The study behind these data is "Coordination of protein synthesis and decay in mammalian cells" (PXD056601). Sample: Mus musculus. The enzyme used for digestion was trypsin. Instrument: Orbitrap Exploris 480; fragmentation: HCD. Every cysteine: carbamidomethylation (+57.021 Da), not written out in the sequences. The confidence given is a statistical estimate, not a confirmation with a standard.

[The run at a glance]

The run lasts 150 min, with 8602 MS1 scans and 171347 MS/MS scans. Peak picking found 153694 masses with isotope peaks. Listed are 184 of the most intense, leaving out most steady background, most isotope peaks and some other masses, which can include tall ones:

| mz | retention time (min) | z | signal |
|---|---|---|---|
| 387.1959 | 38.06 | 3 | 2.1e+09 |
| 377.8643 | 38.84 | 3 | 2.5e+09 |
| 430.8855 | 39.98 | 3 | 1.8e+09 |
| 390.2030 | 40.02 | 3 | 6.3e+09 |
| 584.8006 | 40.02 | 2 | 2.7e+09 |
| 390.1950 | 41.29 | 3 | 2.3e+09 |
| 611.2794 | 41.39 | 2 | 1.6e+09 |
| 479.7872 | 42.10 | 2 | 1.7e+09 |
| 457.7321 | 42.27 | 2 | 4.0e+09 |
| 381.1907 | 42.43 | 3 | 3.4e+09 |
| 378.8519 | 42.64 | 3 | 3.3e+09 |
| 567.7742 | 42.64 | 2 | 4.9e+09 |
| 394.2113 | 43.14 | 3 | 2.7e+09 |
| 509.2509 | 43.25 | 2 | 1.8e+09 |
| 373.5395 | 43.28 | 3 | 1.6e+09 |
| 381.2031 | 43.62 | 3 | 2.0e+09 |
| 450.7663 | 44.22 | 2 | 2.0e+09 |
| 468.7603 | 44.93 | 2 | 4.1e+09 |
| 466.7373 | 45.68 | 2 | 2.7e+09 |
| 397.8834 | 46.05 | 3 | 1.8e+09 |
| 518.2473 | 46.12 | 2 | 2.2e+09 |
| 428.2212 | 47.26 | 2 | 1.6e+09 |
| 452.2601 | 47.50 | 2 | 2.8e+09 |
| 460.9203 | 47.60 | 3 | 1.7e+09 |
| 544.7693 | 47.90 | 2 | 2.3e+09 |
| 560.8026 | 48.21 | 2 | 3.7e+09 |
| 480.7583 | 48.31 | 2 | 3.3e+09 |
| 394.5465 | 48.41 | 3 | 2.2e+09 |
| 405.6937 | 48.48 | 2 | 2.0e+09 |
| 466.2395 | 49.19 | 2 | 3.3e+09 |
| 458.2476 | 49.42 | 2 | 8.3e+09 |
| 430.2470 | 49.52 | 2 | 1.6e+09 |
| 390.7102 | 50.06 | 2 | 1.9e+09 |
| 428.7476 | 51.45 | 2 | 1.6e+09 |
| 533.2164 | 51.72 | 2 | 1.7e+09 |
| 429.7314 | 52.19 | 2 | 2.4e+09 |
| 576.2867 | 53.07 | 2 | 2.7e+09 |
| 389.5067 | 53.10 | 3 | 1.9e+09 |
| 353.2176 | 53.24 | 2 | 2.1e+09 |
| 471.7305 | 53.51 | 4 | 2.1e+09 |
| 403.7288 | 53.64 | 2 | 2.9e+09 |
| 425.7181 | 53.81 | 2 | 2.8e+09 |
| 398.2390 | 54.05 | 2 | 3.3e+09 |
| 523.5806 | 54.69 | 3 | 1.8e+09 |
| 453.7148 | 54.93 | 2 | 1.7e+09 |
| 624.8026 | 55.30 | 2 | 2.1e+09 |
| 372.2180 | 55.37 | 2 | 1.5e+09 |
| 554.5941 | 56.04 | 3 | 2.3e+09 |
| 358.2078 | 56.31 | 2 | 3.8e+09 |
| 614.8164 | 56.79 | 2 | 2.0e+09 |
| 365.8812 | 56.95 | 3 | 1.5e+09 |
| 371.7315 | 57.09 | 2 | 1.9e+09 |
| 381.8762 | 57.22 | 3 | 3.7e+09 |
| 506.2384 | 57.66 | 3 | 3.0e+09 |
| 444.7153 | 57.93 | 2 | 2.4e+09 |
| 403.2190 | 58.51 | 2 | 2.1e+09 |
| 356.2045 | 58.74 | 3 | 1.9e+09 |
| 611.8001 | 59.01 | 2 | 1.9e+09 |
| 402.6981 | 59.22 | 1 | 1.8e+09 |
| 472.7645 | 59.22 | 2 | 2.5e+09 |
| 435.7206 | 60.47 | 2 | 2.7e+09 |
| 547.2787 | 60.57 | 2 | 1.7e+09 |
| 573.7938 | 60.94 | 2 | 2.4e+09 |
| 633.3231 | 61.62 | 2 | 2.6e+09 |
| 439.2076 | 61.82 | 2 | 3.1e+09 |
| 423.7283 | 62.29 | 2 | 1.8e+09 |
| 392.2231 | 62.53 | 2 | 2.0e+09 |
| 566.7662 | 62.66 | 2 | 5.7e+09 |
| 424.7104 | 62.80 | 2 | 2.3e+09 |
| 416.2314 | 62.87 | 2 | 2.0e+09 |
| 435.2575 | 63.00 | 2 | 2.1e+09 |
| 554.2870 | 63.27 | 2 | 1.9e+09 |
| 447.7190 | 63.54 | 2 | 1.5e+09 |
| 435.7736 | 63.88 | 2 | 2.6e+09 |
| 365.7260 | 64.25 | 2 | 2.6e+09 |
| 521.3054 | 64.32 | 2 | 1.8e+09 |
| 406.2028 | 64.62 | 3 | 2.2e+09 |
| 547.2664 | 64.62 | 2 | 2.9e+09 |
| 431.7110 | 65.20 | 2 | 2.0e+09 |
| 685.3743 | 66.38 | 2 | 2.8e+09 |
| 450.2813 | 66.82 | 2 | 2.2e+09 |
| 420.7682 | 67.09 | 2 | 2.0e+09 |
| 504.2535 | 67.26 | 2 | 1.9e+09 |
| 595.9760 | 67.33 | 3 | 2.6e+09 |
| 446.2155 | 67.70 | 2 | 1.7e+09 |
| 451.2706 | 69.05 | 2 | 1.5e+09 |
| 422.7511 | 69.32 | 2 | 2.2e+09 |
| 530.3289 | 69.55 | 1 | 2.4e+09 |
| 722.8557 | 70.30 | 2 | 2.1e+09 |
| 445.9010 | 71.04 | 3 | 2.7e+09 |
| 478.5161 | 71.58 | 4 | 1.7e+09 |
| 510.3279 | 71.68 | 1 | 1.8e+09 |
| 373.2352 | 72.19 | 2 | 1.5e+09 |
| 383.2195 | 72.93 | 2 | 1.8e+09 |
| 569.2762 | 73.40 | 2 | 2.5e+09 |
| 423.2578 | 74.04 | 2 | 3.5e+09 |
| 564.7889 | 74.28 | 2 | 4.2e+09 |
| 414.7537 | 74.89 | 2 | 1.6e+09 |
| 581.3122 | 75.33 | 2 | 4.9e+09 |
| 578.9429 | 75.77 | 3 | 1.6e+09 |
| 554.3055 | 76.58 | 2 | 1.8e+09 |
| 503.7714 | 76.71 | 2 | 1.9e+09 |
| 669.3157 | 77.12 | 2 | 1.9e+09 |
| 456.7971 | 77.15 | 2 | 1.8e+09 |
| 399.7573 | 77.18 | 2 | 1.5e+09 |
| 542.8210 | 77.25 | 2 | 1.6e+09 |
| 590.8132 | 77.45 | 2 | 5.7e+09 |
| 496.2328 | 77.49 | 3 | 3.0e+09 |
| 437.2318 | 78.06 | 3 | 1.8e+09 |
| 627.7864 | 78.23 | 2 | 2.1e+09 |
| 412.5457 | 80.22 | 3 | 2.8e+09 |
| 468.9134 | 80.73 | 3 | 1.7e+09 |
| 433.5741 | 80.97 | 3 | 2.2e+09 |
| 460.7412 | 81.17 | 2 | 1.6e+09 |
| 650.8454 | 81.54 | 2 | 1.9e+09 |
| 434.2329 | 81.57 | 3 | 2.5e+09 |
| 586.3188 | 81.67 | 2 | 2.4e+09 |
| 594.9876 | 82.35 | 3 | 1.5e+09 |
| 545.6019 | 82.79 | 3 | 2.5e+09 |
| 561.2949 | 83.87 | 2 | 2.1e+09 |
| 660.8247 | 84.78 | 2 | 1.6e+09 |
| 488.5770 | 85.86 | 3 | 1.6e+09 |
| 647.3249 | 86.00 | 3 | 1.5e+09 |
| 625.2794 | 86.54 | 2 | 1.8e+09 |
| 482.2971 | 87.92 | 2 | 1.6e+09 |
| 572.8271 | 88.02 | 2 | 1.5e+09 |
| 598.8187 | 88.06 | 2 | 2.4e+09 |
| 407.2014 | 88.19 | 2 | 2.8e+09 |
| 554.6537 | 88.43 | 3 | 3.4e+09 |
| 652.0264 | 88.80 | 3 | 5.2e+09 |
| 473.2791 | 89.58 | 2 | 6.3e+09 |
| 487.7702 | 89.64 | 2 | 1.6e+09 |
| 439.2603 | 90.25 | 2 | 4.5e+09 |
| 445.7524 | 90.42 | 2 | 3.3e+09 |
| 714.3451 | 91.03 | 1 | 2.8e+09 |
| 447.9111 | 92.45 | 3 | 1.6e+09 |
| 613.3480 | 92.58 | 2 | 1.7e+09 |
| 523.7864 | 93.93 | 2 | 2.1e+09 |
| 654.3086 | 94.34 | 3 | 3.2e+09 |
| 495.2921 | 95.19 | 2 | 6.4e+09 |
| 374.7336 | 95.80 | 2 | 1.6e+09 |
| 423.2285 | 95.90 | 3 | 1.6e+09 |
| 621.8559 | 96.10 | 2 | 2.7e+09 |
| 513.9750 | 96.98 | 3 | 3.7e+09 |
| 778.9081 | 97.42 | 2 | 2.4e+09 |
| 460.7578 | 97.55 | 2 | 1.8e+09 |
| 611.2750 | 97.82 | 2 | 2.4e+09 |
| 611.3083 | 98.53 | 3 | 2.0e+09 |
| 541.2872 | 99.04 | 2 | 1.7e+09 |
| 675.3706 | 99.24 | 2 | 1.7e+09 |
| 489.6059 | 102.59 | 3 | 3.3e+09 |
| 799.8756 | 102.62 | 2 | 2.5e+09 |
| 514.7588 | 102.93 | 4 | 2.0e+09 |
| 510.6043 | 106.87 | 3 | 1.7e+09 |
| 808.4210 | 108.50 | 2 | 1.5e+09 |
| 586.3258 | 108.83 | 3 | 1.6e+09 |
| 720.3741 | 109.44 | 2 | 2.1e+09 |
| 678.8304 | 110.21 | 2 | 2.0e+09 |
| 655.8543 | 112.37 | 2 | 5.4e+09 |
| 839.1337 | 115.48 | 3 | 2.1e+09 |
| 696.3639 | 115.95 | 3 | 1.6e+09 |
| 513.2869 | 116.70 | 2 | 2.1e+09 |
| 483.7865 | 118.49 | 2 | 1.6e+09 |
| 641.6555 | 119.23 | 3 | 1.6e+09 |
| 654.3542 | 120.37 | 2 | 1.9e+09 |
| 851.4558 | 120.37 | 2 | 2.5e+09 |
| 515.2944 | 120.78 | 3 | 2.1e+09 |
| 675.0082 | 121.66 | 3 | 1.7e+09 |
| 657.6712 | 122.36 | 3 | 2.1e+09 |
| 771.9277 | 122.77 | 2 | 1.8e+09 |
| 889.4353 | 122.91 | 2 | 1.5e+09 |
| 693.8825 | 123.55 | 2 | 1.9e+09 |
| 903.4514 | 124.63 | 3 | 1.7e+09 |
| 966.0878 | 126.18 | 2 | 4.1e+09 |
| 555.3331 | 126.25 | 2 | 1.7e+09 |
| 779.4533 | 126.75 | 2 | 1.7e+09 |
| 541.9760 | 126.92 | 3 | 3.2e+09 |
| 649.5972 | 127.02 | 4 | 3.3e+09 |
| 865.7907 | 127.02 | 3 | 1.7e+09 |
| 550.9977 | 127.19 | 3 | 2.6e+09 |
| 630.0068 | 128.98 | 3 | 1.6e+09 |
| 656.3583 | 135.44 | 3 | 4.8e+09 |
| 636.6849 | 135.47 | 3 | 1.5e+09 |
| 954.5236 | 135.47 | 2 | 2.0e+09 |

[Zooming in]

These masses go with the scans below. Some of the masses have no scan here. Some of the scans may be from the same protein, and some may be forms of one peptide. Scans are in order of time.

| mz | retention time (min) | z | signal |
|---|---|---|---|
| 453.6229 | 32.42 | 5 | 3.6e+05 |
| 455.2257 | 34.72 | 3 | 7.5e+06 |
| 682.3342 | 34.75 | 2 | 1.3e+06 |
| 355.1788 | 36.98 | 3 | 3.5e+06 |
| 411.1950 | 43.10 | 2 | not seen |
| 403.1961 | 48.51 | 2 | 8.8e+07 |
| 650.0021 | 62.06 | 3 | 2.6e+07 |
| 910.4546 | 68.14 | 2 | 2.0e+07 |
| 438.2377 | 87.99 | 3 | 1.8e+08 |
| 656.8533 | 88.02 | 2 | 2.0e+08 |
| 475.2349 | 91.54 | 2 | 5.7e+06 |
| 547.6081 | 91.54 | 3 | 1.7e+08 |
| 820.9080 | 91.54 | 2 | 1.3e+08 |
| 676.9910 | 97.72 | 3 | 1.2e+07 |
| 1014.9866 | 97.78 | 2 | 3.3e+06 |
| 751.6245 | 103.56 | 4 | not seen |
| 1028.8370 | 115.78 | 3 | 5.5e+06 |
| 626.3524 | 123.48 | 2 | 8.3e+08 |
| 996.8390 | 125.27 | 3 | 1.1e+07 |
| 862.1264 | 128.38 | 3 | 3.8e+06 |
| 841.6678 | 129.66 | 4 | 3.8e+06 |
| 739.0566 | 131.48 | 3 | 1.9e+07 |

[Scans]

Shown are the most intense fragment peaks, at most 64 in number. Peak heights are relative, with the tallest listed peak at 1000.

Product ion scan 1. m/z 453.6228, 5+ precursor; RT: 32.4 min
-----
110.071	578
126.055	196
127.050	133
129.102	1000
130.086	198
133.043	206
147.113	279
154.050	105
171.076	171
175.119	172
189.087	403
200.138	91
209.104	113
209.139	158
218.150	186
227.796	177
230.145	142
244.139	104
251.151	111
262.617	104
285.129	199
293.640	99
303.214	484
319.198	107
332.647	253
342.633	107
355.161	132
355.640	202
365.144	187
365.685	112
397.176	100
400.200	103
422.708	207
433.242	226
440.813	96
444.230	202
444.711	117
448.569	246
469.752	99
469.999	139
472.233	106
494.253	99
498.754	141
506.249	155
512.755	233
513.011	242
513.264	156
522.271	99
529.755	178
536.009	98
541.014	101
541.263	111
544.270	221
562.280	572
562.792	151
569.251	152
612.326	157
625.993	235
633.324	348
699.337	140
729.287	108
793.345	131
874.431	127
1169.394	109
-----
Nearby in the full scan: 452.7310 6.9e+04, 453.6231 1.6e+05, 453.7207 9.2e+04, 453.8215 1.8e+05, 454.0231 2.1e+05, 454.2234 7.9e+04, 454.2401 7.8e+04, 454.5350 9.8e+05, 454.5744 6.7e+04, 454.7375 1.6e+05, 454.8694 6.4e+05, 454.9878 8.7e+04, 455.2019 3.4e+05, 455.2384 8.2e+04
Potential peptides: unassigned
A peptide near this m/z would explain some peaks: IHM(+15.99)GNCAENTAK/3 at m/z 454.53, with y1 147.113, y2 218.150, b2 251.151, y3 319.198, y4 433.242, y5 562.280, b5 569.251, y6 633.324

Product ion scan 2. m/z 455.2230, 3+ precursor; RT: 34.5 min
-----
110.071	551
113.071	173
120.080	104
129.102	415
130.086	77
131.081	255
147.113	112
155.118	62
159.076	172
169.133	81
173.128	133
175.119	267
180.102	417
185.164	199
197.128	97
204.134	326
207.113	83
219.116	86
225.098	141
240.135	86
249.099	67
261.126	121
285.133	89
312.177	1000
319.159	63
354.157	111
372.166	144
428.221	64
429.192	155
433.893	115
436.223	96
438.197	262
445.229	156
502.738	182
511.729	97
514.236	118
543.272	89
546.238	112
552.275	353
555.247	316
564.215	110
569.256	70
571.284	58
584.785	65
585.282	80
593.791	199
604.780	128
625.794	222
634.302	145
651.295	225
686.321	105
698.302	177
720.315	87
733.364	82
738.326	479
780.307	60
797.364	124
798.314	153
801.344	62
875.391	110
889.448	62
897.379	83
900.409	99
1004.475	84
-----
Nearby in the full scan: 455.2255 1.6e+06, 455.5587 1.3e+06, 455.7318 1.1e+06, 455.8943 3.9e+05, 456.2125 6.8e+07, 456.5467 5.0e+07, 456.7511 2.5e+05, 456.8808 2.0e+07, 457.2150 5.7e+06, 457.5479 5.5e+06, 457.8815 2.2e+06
Potential peptides:
  LM(+15.99)VDGDRNKDGK (confidence 90%)
Source protein: Plastin-3 (Pls3, Q99K51)
Assigned peaks:
129.102	y1-H2O
130.086	y1-NH3
147.113	y1
197.128	b2-CH4SO
204.134	y2
261.126	b2
319.159	y3
433.893	parent-CH4SO^3
436.223	y8-H2O^2
445.229	y8^2
502.738	y9^2
514.236	b5-H2O
543.272	y10-H2O^2
552.275	y10^2
593.791	y11-CH4SO^2
625.794	y11^2
889.448	y8
1004.475	y9

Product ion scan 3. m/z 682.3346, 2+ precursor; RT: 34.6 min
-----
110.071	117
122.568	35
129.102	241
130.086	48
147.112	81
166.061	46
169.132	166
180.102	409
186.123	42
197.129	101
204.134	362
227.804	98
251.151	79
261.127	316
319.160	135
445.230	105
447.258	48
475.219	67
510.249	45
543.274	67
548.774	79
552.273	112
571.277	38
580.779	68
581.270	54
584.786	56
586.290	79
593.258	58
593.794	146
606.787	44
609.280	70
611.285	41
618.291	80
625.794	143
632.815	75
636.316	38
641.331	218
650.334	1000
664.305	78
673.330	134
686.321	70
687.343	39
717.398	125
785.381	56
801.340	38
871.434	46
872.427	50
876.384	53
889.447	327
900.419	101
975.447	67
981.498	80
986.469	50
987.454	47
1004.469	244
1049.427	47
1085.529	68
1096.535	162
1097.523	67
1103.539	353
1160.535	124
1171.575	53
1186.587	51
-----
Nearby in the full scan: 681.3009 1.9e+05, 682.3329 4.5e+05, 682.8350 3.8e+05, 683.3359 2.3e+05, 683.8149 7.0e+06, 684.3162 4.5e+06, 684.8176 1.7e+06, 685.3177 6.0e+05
Same neutral mass as scan 2, at another charge and at about the same time. Recurring here: that scan's y1, y2, y3, y8, y8^2, y9, y10^2 and y11^2.
Potential peptides:
  LM(+15.99)VDGDRNKDGK (confidence 99%)
Source protein: Plastin-3 (Pls3, Q99K51)
Assigned peaks:
129.102	y1-H2O
130.086	y1-NH3
147.112	y1
186.123	y2-H2O
197.129	b2-CH4SO
204.134	y2
261.127	b2
319.160	y3
445.230	y8^2
447.258	y4
475.219	b4
543.274	y10-H2O^2
552.273	y10^2
580.779	b10^2
593.794	y11-CH4SO^2
609.280	b11^2
625.794	y11^2
650.334	parent-CH4SO^2
673.330	parent-H2O^2
717.398	y6
871.434	y8-H2O
872.427	y8-NH3
889.447	y8
986.469	y9-H2O
987.454	y9-NH3
1004.469	y9
1085.529	y10-H2O
1096.535	b10-CH4SO
1103.539	y10
1160.535	b10

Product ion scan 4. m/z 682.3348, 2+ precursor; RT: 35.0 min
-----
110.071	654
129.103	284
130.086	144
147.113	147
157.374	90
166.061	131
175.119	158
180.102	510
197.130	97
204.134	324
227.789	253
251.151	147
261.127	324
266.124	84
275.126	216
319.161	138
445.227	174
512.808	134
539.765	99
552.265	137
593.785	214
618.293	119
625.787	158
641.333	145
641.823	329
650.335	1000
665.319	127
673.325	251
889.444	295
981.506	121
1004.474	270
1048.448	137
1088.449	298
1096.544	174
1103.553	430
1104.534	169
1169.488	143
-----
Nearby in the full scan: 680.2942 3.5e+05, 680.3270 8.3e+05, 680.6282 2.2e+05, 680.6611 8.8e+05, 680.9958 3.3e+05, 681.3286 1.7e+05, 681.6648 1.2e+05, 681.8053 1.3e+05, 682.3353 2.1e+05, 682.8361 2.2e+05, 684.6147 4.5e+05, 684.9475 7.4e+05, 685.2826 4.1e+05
The same precursor as scan 3 and at about the same time. Recurring here: scan 3's y1, y2, y3, y8, y8^2, y9, y10 and y11^2.
Potential peptides:
  LM(+15.99)VDGDRNKDGK (confidence 99%)
Source protein: Plastin-3 (Pls3, Q99K51)
Assigned peaks:
129.103	y1-H2O
130.086	y1-NH3
147.113	y1
197.130	b2-CH4SO
204.134	y2
261.127	b2
319.161	y3
445.227	y8^2
625.787	y11^2
650.335	parent-CH4SO^2
673.325	parent-H2O^2
889.444	y8
981.506	b9-CH4SO
1004.474	y9
1096.544	b10-CH4SO
1103.553	y10

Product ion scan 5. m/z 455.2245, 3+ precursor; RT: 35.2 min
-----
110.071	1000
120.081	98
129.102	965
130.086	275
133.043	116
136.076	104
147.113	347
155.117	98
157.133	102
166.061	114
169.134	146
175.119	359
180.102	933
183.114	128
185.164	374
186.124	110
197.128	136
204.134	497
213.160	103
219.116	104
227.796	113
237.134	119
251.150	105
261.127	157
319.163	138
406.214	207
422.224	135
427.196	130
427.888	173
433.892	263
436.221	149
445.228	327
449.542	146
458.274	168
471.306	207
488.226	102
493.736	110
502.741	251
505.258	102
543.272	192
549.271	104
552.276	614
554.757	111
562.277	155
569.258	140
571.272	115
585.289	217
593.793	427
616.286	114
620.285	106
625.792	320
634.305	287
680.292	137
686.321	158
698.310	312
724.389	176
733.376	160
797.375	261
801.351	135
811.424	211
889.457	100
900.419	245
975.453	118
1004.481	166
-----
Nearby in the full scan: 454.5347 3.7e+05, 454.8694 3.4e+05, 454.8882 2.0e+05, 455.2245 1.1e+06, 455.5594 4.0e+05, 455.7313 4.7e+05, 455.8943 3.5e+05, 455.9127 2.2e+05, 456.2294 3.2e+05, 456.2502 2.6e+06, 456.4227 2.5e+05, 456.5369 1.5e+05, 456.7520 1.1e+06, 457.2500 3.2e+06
Same neutral mass as scan 3, at another charge. The peaks in common include that scan's y1, y2, y3, y8, y8^2, y9, y10^2 and y11^2.
Potential peptides:
  LM(+15.99)VDGDRNKDGK (confidence 99%)
Source protein: Plastin-3 (Pls3, Q99K51)
Assigned peaks:
129.102	y1-H2O
130.086	y1-NH3
147.113	y1
186.124	y2-H2O
197.128	b2-CH4SO
204.134	y2
261.127	b2
319.163	y3
433.892	parent-CH4SO^3
436.221	y8-H2O^2
445.228	y8^2
493.736	y9-H2O^2
502.741	y9^2
543.272	y10-H2O^2
552.276	y10^2
593.793	y11-CH4SO^2
625.792	y11^2
889.457	y8
1004.481	y9

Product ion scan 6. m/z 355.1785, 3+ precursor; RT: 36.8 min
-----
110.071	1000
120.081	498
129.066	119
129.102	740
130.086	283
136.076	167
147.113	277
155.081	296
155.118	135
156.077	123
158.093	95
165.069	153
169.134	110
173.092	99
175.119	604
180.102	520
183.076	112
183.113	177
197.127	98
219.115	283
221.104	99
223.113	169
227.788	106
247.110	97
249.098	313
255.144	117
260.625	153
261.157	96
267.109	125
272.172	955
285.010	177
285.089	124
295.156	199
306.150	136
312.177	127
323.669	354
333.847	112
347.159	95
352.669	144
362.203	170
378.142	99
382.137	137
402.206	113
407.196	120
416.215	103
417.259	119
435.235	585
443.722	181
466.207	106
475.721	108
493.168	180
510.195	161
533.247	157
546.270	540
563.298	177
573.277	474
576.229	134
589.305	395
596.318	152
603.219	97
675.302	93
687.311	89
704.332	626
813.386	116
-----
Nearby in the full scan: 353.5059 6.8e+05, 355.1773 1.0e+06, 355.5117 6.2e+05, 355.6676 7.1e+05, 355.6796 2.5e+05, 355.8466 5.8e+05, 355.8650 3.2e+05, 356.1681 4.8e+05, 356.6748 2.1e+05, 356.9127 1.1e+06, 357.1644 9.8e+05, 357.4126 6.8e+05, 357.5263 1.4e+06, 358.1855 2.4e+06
Compared with scan 2, this peptide measures about 300.13 Da lighter. Recurring here: scan 2's y1. Moved by the same mass, divided by the ion's charge: scan 2's y8 to 589.305 (y5 here), y8^2 to 295.156 (y5^2 here), y9 to 704.332 (y6 here), y9^2 to 352.669 (y6^2 here), y10^2 to 402.206 (y7^2 here).
Potential peptides:
  LM(+15.99)VDGDRNK (confidence 99%)
Source protein: Plastin-3 (Pls3, Q99K51)
Assigned peaks:
129.102	y1-H2O
130.086	y1-NH3
147.113	y1
197.127	b2-CH4SO
261.157	y2
295.156	y5^2
333.847	parent-CH4SO^3
352.669	y6^2
402.206	y7^2
417.259	y3
443.722	y8-CH4SO^2
475.721	y8^2
589.305	y5
687.311	y6-NH3
704.332	y6

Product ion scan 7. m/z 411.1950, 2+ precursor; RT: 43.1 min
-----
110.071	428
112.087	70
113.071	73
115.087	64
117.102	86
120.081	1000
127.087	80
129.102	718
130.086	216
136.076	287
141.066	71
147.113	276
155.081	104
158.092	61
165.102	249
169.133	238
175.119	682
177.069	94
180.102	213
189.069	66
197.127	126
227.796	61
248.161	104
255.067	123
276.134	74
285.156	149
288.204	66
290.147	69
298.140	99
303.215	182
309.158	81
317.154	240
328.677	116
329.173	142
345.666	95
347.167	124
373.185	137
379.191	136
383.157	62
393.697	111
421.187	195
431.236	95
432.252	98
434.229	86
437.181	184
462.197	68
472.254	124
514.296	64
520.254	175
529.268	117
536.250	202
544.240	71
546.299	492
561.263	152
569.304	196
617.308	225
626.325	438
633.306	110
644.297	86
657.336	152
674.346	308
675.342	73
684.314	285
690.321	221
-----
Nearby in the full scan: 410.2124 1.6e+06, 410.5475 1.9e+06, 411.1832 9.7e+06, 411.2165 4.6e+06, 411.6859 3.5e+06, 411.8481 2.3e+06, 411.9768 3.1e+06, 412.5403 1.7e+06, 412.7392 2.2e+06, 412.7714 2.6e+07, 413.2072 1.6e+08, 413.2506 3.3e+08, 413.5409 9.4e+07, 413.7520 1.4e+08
Against scan 6, this peptide measures about 242.14 Da lighter. Shifted by that mass: scan 6's y3 to 175.119 (y1 here), y5 to 347.167 (y3 here), y6 to 462.197 (y4 here).
Potential peptides:
  LM(+15.99)VDGDR (confidence 90%)
Source protein: Plastin-3 (Pls3, Q99K51)
Assigned peaks:
112.087	immonium R-NH3
158.092	y1-NH3
175.119	y1
197.127	b2-CH4SO
290.147	y2
347.167	y3
462.197	y4
544.240	y5-NH3
561.263	y5
644.297	y6-CH4SO

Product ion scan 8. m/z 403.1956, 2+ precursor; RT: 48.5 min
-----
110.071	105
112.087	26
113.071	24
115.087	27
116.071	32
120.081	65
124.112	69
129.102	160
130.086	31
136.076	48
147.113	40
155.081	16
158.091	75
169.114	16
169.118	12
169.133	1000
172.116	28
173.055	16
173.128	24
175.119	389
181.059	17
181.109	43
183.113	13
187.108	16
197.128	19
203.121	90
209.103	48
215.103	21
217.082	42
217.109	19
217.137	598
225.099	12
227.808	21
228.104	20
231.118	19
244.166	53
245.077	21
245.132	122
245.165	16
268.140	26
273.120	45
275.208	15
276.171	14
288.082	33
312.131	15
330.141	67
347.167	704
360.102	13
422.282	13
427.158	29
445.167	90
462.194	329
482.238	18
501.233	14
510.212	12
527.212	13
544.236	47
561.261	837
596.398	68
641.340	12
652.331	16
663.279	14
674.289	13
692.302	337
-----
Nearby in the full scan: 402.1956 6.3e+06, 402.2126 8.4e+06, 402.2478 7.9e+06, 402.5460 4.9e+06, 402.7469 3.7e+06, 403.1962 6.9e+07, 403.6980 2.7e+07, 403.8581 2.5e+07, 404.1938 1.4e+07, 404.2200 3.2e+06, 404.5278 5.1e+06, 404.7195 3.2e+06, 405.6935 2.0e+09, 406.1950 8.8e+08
Against scan 7, this peptide measures about 16.00 Da lighter. Shared peaks include scan 7's y1, y3, y4 and y5.
Potential peptides:
  LMVDGDR (confidence 99%)
Source protein: Plastin-3 (Pls3, Q99K51)
Assigned peaks:
112.087	immonium R-NH3
158.091	y1-NH3
173.055	int DG
175.119	y1
187.108	int VD-CO
203.121	int MV-CO
215.103	int VD
217.137	a2
231.118	int MV
245.132	b2
273.120	y2-NH3
288.082	int DGD
330.141	y3-NH3
347.167	y3
445.167	y4-NH3
462.194	y4
544.236	y5-NH3
561.261	y5
674.289	y6-H2O
692.302	y6

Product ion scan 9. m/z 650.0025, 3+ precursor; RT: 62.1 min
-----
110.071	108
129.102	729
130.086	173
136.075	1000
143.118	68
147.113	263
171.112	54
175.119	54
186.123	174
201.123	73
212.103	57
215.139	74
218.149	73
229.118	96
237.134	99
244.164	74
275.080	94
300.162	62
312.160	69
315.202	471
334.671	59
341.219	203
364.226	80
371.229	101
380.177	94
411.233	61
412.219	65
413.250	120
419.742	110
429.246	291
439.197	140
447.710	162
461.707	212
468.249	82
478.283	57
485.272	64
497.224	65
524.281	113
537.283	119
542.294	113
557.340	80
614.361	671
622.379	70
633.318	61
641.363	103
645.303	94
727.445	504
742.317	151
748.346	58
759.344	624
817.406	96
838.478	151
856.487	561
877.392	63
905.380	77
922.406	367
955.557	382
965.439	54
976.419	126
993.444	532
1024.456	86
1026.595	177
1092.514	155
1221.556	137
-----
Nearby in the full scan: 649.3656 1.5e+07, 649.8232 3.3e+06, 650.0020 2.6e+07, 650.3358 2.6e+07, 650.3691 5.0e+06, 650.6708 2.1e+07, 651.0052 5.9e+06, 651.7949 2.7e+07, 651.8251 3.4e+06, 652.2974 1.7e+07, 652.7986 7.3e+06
Potential peptides:
  KLENCNYAVELGKNPAK (confidence 99%)
Source protein: Plastin-3 (Pls3, Q99K51)
Assigned peaks:
129.102	y1-H2O
130.086	y1-NH3
136.075	immonium Y
143.118	int AV-CO
147.113	y1
171.112	int AV
186.123	int GK
201.123	y2-NH3
212.103	int NP
218.149	y2
229.118	int VE
275.080	int NC
315.202	y3
364.226	y7^2
371.229	b3
380.177	b6^2
411.233	y4-H2O
412.219	y4-NH3
413.250	int LGKN
419.742	y8-H2O^2
429.246	y4
461.707	b7^2
468.249	b4-NH3
478.283	y9^2
485.272	b4
497.224	b8^2
557.340	y5
614.361	y6
645.303	b5
727.445	y7
742.317	b6-NH3
759.344	b6
817.406	b14^2
838.478	y8-H2O
856.487	y8
905.380	b7-NH3
922.406	b7
955.557	y9
976.419	b8-NH3
993.444	b8
1026.595	y10
1092.514	b9
1221.556	b10

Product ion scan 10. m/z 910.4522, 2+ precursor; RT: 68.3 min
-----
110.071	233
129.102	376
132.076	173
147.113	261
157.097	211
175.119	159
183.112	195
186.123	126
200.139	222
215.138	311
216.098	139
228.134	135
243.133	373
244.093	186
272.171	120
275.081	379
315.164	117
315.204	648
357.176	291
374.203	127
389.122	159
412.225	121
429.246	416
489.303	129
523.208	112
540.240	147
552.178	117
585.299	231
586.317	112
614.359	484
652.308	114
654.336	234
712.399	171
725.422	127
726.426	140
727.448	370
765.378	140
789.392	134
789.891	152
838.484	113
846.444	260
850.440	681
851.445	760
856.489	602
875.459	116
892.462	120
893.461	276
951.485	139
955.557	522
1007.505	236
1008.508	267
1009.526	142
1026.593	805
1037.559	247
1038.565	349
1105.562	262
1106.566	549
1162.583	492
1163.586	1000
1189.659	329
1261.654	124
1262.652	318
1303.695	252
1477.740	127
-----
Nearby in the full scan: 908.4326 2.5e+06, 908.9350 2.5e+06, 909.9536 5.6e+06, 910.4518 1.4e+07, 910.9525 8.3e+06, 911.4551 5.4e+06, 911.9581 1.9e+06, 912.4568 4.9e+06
Relative to scan 9, the neutral mass is about 128.10 Da lighter. The peaks in common include scan 9's y1, y3, y4, y6, y7, y8, y9 and y10. Moved by the same mass: scan 9's b3 to 243.133 (b2 here), b4 to 357.176 (b3 here).
Potential peptides:
  LENCNYAVELGKNPAK (confidence 99%)
Source protein: Plastin-3 (Pls3, Q99K51)
Assigned peaks:
129.102	y1-H2O
147.113	y1
200.139	y2-H2O
215.138	a2
243.133	b2
315.204	y3
357.176	b3
389.122	int NCN
412.225	y4-NH3
429.246	y4
614.359	y6
727.448	y7
789.392	y14^2
789.891	y14^2 iso1
838.484	y8-H2O
856.489	y8
955.557	y9
1026.593	y10
1189.659	y11
1303.695	y12

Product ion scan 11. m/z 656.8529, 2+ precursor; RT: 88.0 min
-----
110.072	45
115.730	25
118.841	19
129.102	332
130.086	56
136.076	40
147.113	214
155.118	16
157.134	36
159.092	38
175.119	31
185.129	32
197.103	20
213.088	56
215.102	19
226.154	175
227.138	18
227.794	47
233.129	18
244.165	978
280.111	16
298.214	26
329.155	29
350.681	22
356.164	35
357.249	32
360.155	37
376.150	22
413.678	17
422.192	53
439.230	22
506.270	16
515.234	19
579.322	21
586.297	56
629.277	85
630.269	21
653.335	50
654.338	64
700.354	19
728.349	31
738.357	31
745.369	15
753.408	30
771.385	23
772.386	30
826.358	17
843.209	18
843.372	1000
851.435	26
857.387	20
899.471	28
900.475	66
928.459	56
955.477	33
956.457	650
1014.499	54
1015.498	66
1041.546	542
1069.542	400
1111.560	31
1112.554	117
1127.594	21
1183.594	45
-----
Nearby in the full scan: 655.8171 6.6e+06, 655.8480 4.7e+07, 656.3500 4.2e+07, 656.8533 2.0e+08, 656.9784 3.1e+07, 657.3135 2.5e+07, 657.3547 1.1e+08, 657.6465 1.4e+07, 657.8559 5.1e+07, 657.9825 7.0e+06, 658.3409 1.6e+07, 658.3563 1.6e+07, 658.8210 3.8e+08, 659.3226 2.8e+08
Potential peptides:
  GRDWNVDLIPK (confidence 99%)
Source protein: Rab GDP dissociation inhibitor beta (Gdi2, Q61598) (or a close relative)
Assigned peaks:
129.102	y1-H2O
130.086	y1-NH3
147.113	y1
159.092	immonium W
197.103	b2-NH3
215.102	int VD
226.154	y2-H2O
227.138	y2-NH3
244.165	y2
329.155	b3
356.164	b6-NH3^2
357.249	y3
413.678	b7-NH3^2
422.192	b7^2
515.234	b4
629.277	b5
700.354	a6
728.349	b6
843.372	b7
928.459	a8
956.457	b8
1041.546	a9
1069.542	b9
Probable second peptide in the scan: KAPDFVFYAPR/2 at m/z 655.85, with y1 175.119, y4 506.270, y5 653.335, y7 899.471, y8 1014.499, y9 1111.560

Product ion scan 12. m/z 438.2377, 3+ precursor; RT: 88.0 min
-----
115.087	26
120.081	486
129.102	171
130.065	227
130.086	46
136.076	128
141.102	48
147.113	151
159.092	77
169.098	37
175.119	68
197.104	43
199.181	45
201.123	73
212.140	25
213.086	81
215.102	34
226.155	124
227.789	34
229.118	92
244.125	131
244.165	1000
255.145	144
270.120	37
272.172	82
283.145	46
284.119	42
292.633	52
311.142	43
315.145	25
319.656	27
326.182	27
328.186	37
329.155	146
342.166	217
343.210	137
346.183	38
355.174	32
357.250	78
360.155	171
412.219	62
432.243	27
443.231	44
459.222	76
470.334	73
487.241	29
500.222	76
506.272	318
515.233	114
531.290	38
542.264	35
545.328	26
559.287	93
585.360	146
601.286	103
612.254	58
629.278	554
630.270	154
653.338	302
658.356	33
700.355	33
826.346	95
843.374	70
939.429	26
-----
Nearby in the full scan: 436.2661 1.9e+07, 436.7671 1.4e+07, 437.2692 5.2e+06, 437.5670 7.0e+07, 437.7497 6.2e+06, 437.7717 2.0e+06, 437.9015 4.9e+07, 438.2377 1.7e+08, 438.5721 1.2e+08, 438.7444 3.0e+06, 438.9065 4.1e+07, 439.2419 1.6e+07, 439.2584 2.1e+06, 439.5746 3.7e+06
Same neutral mass as scan 11, at another charge and at about the same time. The peaks in common include that scan's b3, b4, b5, b7, y1, y2 and y3.
Potential peptides:
  GRDWNVDLIPK (confidence 99%)
Source protein: Rab GDP dissociation inhibitor beta (Gdi2, Q61598) (or a close relative)
Assigned peaks:
129.102	y1-H2O
130.086	y1-NH3
147.113	y1
159.092	immonium W
197.104	b2-NH3
226.155	y2-H2O
244.165	y2
315.145	b5^2
328.186	int VDL
329.155	b3
357.250	y3
470.334	y4
487.241	a4
515.233	b4
585.360	y5
601.286	a5
612.254	b5-NH3
629.278	b5
826.346	b7-NH3
843.374	b7
939.429	b8-NH3

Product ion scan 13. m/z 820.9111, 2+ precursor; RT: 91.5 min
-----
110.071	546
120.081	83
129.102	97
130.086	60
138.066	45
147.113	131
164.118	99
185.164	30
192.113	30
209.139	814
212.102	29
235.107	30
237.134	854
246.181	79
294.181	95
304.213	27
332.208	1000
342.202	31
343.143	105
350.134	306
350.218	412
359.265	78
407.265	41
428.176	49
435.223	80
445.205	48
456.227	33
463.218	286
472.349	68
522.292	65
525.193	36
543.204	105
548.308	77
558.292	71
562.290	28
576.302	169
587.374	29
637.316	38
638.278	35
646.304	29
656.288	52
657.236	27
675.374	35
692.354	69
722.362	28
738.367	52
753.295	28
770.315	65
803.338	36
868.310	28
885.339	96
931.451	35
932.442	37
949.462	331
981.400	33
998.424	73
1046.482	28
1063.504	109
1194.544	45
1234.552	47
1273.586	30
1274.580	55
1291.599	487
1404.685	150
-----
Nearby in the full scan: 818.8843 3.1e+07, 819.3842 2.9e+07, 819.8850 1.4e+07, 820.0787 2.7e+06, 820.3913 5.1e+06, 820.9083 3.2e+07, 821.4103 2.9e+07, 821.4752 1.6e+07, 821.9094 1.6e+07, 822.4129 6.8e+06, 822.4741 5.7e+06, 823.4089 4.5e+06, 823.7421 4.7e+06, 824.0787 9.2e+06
Potential peptides:
  HVIPMNPNTDDLFK (confidence 99%)
Source protein: Plastin-3 (Pls3, Q99K51)
Assigned peaks:
110.071	immonium H
120.081	immonium F
129.102	y1-H2O
130.086	y1-NH3
147.113	y1
209.139	a2
212.102	int NP
237.134	b2
294.181	y2
332.208	b3-H2O
343.143	int PMN
350.218	b3
407.265	y3
428.176	int PNTD
456.227	int IPMN
522.292	y4
543.204	int PNTDD
637.316	y5
646.304	y11^2
656.288	int PNTDDL
692.354	b6
738.367	y6
931.451	y8-H2O
932.442	y8-NH3
949.462	y8
1046.482	y9-NH3
1063.504	y9
1194.544	y10
1234.552	b11
1273.586	y11-H2O
1274.580	y11-NH3
1291.599	y11
1404.685	y12

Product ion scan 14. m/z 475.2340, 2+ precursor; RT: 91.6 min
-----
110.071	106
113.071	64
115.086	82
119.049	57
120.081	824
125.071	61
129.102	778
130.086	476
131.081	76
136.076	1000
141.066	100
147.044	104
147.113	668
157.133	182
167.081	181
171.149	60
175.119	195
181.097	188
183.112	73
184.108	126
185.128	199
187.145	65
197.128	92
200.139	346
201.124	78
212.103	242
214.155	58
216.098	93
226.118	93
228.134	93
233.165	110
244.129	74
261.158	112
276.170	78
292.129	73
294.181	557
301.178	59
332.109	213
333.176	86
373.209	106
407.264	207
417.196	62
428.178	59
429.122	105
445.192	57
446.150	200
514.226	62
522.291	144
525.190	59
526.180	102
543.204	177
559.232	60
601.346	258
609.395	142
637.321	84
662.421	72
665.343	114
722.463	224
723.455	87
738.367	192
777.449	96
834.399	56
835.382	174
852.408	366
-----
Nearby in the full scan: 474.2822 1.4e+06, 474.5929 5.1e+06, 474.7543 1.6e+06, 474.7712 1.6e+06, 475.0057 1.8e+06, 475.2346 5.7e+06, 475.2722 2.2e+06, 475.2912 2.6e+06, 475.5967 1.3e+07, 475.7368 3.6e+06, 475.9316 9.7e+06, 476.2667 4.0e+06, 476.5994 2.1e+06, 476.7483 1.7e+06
Against scan 13, this peptide measures about 691.35 Da lighter. The two peak together, so the shorter may have broken off the longer in the ion source. Recurring here: scan 13's y1, y2, y3, y4, y5 and y6. Shifted by that mass: scan 13's b11 to 543.204 (b5 here).
Potential peptides:
  PNTDDLFK (confidence 99%)
Source protein: Plastin-3 (Pls3, Q99K51)
Assigned peaks:
120.081	immonium F
129.102	y1-H2O
130.086	y1-NH3
147.113	y1
184.108	a2
212.103	b2
276.170	y2-H2O
294.181	y2
332.109	int TDD
407.264	y3
428.178	b4
445.192	int TDDL
446.150	int NTDD
522.291	y4
525.190	b5-H2O
526.180	b5-NH3
543.204	b5
637.321	y5
738.367	y6
834.399	y7-H2O
835.382	y7-NH3
852.408	y7

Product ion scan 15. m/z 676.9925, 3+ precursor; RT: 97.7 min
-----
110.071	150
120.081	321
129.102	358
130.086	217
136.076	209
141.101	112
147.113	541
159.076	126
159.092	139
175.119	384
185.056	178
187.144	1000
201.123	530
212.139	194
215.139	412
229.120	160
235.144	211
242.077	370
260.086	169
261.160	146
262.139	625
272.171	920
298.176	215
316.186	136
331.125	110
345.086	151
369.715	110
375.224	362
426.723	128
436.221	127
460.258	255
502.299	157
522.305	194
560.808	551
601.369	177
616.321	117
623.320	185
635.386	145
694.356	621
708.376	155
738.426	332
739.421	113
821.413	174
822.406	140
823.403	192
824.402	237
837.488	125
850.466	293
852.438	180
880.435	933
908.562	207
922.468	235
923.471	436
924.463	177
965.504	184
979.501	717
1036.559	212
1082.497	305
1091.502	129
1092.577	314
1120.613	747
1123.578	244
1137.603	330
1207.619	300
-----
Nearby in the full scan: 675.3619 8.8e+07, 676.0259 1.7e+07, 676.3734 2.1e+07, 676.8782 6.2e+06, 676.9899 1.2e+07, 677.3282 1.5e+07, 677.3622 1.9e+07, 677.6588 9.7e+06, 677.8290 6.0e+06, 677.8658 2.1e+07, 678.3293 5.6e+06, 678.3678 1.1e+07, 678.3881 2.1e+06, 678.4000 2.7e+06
Potential peptides:
  DSGAGFSASEPDAVHVVLDR (confidence 90%)
Source protein: Glutamine amidotransferase-like class 1 domain-containing protein 1 (Gatd1, Q8BFQ8)
Assigned peaks:
110.071	immonium H
120.081	immonium F
175.119	y1
185.056	b2-H2O
242.077	b3-H2O
260.086	b3
331.125	b4
369.715	y6^2
502.299	y4
560.808	y10^2
601.369	y5
616.321	y11-H2O^2
738.426	y6
821.413	y15^2
837.488	y7
1120.613	y10
Probable second peptide in the scan: DLGTDSQIFISR/2 at m/z 676.35, with b2 229.120, y4 522.305, y5 635.386, y8 965.504, y10 1123.578

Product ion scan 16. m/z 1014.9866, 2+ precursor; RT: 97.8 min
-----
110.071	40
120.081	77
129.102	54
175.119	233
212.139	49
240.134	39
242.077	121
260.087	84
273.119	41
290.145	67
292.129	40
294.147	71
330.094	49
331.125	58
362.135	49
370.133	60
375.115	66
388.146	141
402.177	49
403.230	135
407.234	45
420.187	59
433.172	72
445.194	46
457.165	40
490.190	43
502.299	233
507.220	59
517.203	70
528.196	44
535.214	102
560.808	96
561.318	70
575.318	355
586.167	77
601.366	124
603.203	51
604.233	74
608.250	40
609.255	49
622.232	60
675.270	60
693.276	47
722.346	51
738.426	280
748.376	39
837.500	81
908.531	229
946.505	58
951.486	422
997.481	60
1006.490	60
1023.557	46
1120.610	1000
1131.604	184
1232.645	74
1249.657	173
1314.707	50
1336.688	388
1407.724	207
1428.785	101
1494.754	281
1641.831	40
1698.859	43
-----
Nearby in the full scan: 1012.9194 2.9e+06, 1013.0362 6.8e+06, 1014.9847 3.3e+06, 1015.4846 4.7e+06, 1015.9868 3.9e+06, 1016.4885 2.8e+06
Same neutral mass as scan 15, at another charge and at about the same time. Recurring here: that scan's b4, y1, y4, y5, y6, y7, y10 and y10^2.
Potential peptides:
  DSGAGFSASEPDAVHVVLDR (confidence 99%)
Source protein: Glutamine amidotransferase-like class 1 domain-containing protein 1 (Gatd1, Q8BFQ8)
Assigned peaks:
110.071	immonium H
120.081	immonium F
175.119	y1
242.077	b3-H2O
260.087	b3
273.119	y2-NH3
290.145	y2
292.129	int GFS
331.125	b4
370.133	b5-H2O
388.146	b5
403.230	y3
502.299	y4
507.220	a6
517.203	b6-H2O
535.214	b6
560.808	y10^2
601.366	y5
604.233	b7-H2O
675.270	b8-H2O
738.426	y6
837.500	y7
908.531	y8
1023.557	y9
1120.610	y10
1249.657	y11
1336.688	y12
1407.724	y13
1494.754	y14
1641.831	y15
1698.859	y16

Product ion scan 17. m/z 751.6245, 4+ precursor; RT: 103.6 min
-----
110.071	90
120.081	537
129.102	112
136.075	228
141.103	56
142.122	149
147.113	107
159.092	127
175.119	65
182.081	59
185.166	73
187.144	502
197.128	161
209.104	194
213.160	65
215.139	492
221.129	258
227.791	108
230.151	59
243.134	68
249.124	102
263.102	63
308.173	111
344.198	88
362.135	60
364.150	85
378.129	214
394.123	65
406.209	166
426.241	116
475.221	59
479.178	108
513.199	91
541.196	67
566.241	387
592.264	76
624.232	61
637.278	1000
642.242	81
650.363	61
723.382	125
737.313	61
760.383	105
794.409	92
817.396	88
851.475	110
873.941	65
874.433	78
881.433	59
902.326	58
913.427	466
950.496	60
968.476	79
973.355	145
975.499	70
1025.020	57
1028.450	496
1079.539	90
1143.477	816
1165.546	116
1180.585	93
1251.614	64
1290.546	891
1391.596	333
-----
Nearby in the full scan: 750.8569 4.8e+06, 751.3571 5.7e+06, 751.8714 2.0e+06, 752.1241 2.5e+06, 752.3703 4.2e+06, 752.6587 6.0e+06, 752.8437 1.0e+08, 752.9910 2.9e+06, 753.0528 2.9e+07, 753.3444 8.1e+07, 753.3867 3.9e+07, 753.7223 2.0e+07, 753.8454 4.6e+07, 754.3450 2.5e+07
Potential peptides:
  YPALTKPENQDIDWTLLEGETREER (confidence 55%)
Source protein: Plastin-3 (Pls3, Q99K51), if the peptide is right
Assigned peaks:
136.075	immonium Y
159.092	immonium W
175.119	y1
817.396	y13^2
873.941	y14^2
1165.546	y19^2

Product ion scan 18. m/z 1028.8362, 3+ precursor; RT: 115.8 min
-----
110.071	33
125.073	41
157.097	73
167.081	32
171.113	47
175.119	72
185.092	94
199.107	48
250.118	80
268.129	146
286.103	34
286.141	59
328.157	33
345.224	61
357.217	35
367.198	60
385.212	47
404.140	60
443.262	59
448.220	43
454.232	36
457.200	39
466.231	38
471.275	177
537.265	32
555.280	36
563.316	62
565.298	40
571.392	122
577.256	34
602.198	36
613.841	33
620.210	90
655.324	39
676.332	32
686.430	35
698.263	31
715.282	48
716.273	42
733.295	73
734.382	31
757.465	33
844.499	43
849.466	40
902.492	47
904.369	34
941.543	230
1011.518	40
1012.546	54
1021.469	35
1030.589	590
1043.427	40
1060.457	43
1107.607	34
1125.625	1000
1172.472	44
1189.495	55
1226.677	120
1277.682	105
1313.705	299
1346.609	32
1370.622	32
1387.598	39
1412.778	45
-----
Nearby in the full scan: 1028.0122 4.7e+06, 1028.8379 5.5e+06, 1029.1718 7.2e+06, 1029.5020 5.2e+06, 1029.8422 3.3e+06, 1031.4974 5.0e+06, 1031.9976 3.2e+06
Potential peptides:
  DTSSNDINGGVEPTPSTVSTPSPSADLLGLR (confidence 99%)
Source protein: AP-2 complex subunit alpha-1 (Ap2a1, P17426)
Assigned peaks:
157.097	int GV
167.081	int PS-H2O
171.113	int LG
175.119	y1
185.092	int PS
199.107	int PT
268.129	int GVE-H2O
286.103	b3-H2O
286.141	int GVE
345.224	y3
404.140	int SSND
471.275	y9^2
563.316	y11^2
571.392	y5
602.198	b6-H2O
613.841	y12^2
620.210	b6
686.430	y6
715.282	b7-H2O
716.273	b7-NH3
733.295	b7
757.465	y7
844.499	y8
849.466	y17^2
904.369	b9
941.543	y9
1043.427	b11-NH3
1060.457	b11
1107.607	y11-H2O
1125.625	y11
1172.472	b12-NH3
1189.495	b12
1226.677	y12
1313.705	y13
1387.598	b14
1412.778	y14

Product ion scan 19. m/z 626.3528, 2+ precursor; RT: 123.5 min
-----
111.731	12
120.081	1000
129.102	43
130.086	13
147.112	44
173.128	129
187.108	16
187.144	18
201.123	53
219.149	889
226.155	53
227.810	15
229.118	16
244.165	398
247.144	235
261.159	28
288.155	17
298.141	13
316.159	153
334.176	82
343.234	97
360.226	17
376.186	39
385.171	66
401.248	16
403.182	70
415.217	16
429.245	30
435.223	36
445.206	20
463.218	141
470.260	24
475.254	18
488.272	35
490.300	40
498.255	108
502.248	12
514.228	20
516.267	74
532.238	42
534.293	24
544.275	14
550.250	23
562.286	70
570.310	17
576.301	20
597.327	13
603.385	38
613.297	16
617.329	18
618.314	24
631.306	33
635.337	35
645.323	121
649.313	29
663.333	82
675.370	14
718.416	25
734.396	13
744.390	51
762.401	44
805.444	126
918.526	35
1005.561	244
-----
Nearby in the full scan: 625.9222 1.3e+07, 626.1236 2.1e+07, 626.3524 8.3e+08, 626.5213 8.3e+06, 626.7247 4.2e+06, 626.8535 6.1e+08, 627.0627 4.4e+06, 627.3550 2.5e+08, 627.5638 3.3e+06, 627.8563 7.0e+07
Potential peptides:
  FVSISDLFVPK (confidence 99%)
Source protein: Rab GDP dissociation inhibitor beta (Gdi2, Q61598)
Assigned peaks:
120.081	immonium F
129.102	y1-H2O
130.086	y1-NH3
147.112	y1
173.128	int SI-CO
187.108	int VS
201.123	int SI
219.149	a2
226.155	y2-H2O
229.118	int DL
244.165	y2
247.144	b2
261.159	int LF
288.155	int SIS
334.176	b3
343.234	y3
360.226	int LFV
376.186	int DLF
403.182	int SISD
429.245	b4-H2O
463.218	int SDLF
475.254	int DLFV
490.300	y4
534.293	b5
603.385	y5
631.306	b6-H2O
649.313	b6
718.416	y6
744.390	b7-H2O
762.401	b7
805.444	y7
918.526	y8
1005.561	y9

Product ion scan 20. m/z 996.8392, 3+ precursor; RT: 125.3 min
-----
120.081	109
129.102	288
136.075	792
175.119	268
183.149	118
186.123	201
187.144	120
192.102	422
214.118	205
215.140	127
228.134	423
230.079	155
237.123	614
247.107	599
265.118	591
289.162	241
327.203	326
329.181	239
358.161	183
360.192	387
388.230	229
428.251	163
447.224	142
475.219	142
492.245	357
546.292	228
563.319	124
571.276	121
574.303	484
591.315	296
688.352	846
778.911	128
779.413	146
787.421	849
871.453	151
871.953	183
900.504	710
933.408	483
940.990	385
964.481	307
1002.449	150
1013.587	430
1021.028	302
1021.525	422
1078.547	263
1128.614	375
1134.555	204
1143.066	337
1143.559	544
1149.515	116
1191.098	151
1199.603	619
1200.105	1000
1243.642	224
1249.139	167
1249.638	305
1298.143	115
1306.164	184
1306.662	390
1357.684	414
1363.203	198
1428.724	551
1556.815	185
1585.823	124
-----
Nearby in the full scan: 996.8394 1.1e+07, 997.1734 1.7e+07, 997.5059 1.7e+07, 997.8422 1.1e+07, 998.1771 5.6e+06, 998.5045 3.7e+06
Potential peptides:
  YTLNVLEDLGEGQKANDDIIVNWVNR (confidence 99%)
Source protein: Plastin-3 (Pls3, Q99K51)
Assigned peaks:
136.075	immonium Y
175.119	y1
186.123	int NV-CO
187.144	int TL-CO
214.118	int NV
215.140	int TL
228.134	int LN
230.079	int ND
237.123	a2
247.107	b2-H2O
265.118	b2
289.162	y2
327.203	int LNV
329.181	int TLN
358.161	int LED
360.192	b3-H2O
388.230	y3
428.251	int TLNV
475.219	b4-NH3
492.245	b4
563.319	a5
574.303	y4
591.315	b5
688.352	y5
778.911	y13^2
779.413	y13^2 iso1
787.421	y6
871.453	y15^2
871.953	y15^2 iso1
900.504	y7
964.481	y17^2
1013.587	y8
1021.028	y18^2
1021.525	y18^2 iso1
1078.547	y19^2
1128.614	y9
1134.555	y20-NH3^2
1143.066	y20^2
1143.559	y20^2 iso1
1191.098	y21-NH3^2
1199.603	y21^2
1200.105	y21^2 iso1
1243.642	y10
1249.139	y22^2
1249.638	y22^2 iso1
1306.164	y23^2
1306.662	y23^2 iso1
1357.684	y11
1428.724	y12
1556.815	y13

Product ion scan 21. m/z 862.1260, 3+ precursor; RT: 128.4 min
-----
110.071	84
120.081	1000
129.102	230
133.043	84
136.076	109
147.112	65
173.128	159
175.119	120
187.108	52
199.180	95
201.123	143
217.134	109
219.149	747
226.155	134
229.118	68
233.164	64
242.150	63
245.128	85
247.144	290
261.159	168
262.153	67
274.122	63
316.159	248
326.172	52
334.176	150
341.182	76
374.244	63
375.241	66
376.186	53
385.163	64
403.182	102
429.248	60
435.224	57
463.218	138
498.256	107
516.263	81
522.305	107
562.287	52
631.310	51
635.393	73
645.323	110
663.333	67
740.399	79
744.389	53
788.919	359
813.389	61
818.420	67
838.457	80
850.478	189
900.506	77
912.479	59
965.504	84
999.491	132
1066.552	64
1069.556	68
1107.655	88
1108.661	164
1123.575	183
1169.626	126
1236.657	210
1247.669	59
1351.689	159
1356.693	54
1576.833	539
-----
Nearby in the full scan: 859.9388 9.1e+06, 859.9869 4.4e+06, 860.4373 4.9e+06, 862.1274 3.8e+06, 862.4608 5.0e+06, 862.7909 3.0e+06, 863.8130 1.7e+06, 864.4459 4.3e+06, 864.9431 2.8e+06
Against scan 19, the neutral mass is about 1332.67 Da heavier. Recurring here: scan 19's b2 and b3. Moved by the same mass: scan 19's y2 to 1576.833 (y14 here).
Potential peptides:
  FVSISDLFVPKDLGTDSQIFISR (confidence 99%)
Source protein: Rab GDP dissociation inhibitor beta (Gdi2, Q61598)
Assigned peaks:
120.081	immonium F
173.128	int SI-CO
175.119	y1
187.108	int VS
201.123	int SI
219.149	a2
226.155	int PK
229.118	int DL
233.164	int LF-CO
242.150	int QI
245.128	y2-NH3
247.144	b2
261.159	int LF
262.153	y2
334.176	b3
341.182	int PKD
374.244	int IFI
375.241	y3
376.186	int DLF
403.182	int SISD
429.248	b4-H2O
463.218	int SDLF
522.305	y4
562.287	y10^2
631.310	b6-H2O
635.393	y5
740.399	y13^2
744.389	b7-H2O
788.919	y14^2
838.457	y15^2
850.478	y7
965.504	y8
1066.552	y9
1069.556	y19^2
1123.575	y10
1169.626	y21^2
1236.657	y11
1351.689	y12
1576.833	y14

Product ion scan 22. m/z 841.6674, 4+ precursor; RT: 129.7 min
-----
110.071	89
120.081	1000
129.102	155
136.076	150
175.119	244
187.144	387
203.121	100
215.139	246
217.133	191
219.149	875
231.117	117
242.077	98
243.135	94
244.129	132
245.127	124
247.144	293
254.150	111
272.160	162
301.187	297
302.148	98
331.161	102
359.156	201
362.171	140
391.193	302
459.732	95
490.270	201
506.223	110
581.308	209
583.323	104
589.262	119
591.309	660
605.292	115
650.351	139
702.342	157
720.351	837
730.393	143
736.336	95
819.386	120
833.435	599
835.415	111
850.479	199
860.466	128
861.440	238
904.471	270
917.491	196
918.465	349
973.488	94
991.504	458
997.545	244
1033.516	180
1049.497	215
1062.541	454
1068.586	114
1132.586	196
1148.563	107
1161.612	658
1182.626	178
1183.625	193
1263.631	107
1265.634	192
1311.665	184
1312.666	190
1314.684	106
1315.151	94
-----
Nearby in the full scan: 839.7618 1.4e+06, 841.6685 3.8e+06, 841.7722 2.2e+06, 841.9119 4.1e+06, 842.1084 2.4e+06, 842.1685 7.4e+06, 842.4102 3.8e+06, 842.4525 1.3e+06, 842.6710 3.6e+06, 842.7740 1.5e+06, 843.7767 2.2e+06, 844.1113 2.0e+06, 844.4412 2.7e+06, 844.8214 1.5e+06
Potential peptides:
  VFDSGVMVIELQTHKEEEMVASALETVSER (confidence 99%)
Source protein: Vacuolar protein-sorting-associated protein 36 (Vps36, Q91XD6)
Assigned peaks:
110.071	immonium H
120.081	immonium F
175.119	y1
203.121	int VM-CO
219.149	a2
231.117	int VM
243.135	int IE
244.129	int SGV
247.144	b2
254.150	int SAL-H2O
272.160	int SAL
359.156	int DSGV
362.171	b3
391.193	y3
506.223	b5
581.308	y11^2
591.309	y5
605.292	b6
702.342	y6-H2O
720.351	y6
736.336	b7
833.435	y7
904.471	y8
973.488	y9-H2O
991.504	y9
1062.541	y10
1161.612	y11
Probable second peptide in the scan: TLPDKLSYDVMVPFGPLAFMPGK/3 at m/z 841.77, with b2 215.139, y3 301.187, y8 860.466, y9 917.491, b9 1033.516, b10 1132.586, b11 1263.631

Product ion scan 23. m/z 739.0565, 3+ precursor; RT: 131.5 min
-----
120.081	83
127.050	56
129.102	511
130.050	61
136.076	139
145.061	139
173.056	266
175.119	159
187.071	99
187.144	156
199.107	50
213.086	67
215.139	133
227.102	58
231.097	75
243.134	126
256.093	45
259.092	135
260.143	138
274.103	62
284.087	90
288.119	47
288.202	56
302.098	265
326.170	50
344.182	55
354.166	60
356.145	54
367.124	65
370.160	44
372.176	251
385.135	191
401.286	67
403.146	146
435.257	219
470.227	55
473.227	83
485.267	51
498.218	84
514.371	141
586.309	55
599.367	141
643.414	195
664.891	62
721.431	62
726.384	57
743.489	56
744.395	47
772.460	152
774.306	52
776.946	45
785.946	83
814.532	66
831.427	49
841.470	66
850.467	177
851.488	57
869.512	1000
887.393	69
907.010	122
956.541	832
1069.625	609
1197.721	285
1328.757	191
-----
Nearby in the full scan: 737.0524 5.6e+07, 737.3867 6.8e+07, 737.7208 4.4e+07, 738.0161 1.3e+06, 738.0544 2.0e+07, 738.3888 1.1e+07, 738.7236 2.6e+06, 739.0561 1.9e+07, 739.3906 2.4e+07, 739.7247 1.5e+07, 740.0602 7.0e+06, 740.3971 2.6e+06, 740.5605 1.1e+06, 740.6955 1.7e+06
Potential peptides:
  DGETLEELMKLSPEELLLR (confidence 99%)
Source protein: Plastin-3 (Pls3, Q99K51)
Assigned peaks:
145.061	a2
173.056	b2
175.119	y1
187.071	int GE
187.144	int TL-CO
199.107	int PE-CO
213.086	int ET-H2O
215.139	int TL
227.102	int PE
231.097	int ET
243.134	int LE
259.092	int EE
260.143	int MK
274.103	a3
284.087	b3-H2O
288.119	int GET
288.202	y2
302.098	b3
326.170	int ETL-H2O
344.182	int ETL
354.166	int LEE-H2O
356.145	int PEE
372.176	int LEE
385.135	b4-H2O
401.286	y3
403.146	b4
435.257	y7^2
473.227	int ETLE
498.218	b5-H2O
514.371	y4
599.367	y10^2
643.414	y5
721.431	y12^2
772.460	y6
776.946	y13-H2O^2
785.946	y13^2
841.470	y14-H2O^2
850.467	y14^2
869.512	y7
887.393	b8
907.010	y15^2
956.541	y8
1069.625	y9
1197.721	y10
1328.757	y11

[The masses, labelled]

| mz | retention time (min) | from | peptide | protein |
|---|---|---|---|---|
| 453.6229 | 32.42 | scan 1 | unassigned | - |
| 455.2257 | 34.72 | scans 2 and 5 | LM(+15.99)VDGDRNKDGK | Pls3 |
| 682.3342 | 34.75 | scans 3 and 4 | LM(+15.99)VDGDRNKDGK | Pls3 |
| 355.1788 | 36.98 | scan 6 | LM(+15.99)VDGDRNK | Pls3 |
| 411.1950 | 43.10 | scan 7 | LM(+15.99)VDGDR | Pls3 |
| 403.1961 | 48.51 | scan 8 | LMVDGDR | Pls3 |
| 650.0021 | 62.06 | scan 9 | KLENCNYAVELGKNPAK | Pls3 |
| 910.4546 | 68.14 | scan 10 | LENCNYAVELGKNPAK | Pls3 |
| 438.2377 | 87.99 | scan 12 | GRDWNVDLIPK | Gdi2 (or a close relative) |
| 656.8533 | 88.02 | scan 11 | GRDWNVDLIPK | Gdi2 (or a close relative) |
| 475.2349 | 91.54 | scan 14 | PNTDDLFK | Pls3 |
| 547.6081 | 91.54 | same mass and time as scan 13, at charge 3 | HVIPMNPNTDDLFK | Pls3 |
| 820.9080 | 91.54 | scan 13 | HVIPMNPNTDDLFK | Pls3 |
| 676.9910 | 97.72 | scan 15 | DSGAGFSASEPDAVHVVLDR | Gatd1 |
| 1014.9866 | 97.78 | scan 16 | DSGAGFSASEPDAVHVVLDR | Gatd1 |
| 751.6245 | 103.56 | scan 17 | YPALTKPENQDIDWTLLEGETREER (uncertain) | Pls3, if the peptide is right |
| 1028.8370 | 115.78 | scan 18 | DTSSNDINGGVEPTPSTVSTPSPSADLLGLR | Ap2a1 |
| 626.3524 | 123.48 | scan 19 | FVSISDLFVPK | Gdi2 |
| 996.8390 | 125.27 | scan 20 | YTLNVLEDLGEGQKANDDIIVNWVNR | Pls3 |
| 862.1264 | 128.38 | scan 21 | FVSISDLFVPKDLGTDSQIFISR | Gdi2 |
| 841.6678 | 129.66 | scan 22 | VFDSGVMVIELQTHKEEEMVASALETVSER | Vps36 |
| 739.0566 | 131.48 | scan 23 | DGETLEELMKLSPEELLLR | Pls3 |

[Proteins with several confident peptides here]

- Scans 2, 3, 4, 5, 6, 7, 8, 9, 10, 13, 14, 20 and 23: 9 peptides of Plastin-3 (Pls3, Q99K51). These scans cover residues 60-71, 145-158, 257-275, 459-475 and 505-530 of its 630 residues. Scan 17 may belong here too.
- Scans 11, 12, 19 and 21: 3 peptides of Rab GDP dissociation inhibitor beta (Gdi2, Q61598). These scans cover residues 69-79 and 380-402 of its 445 residues. 1 of the peptides could also come from a close relative.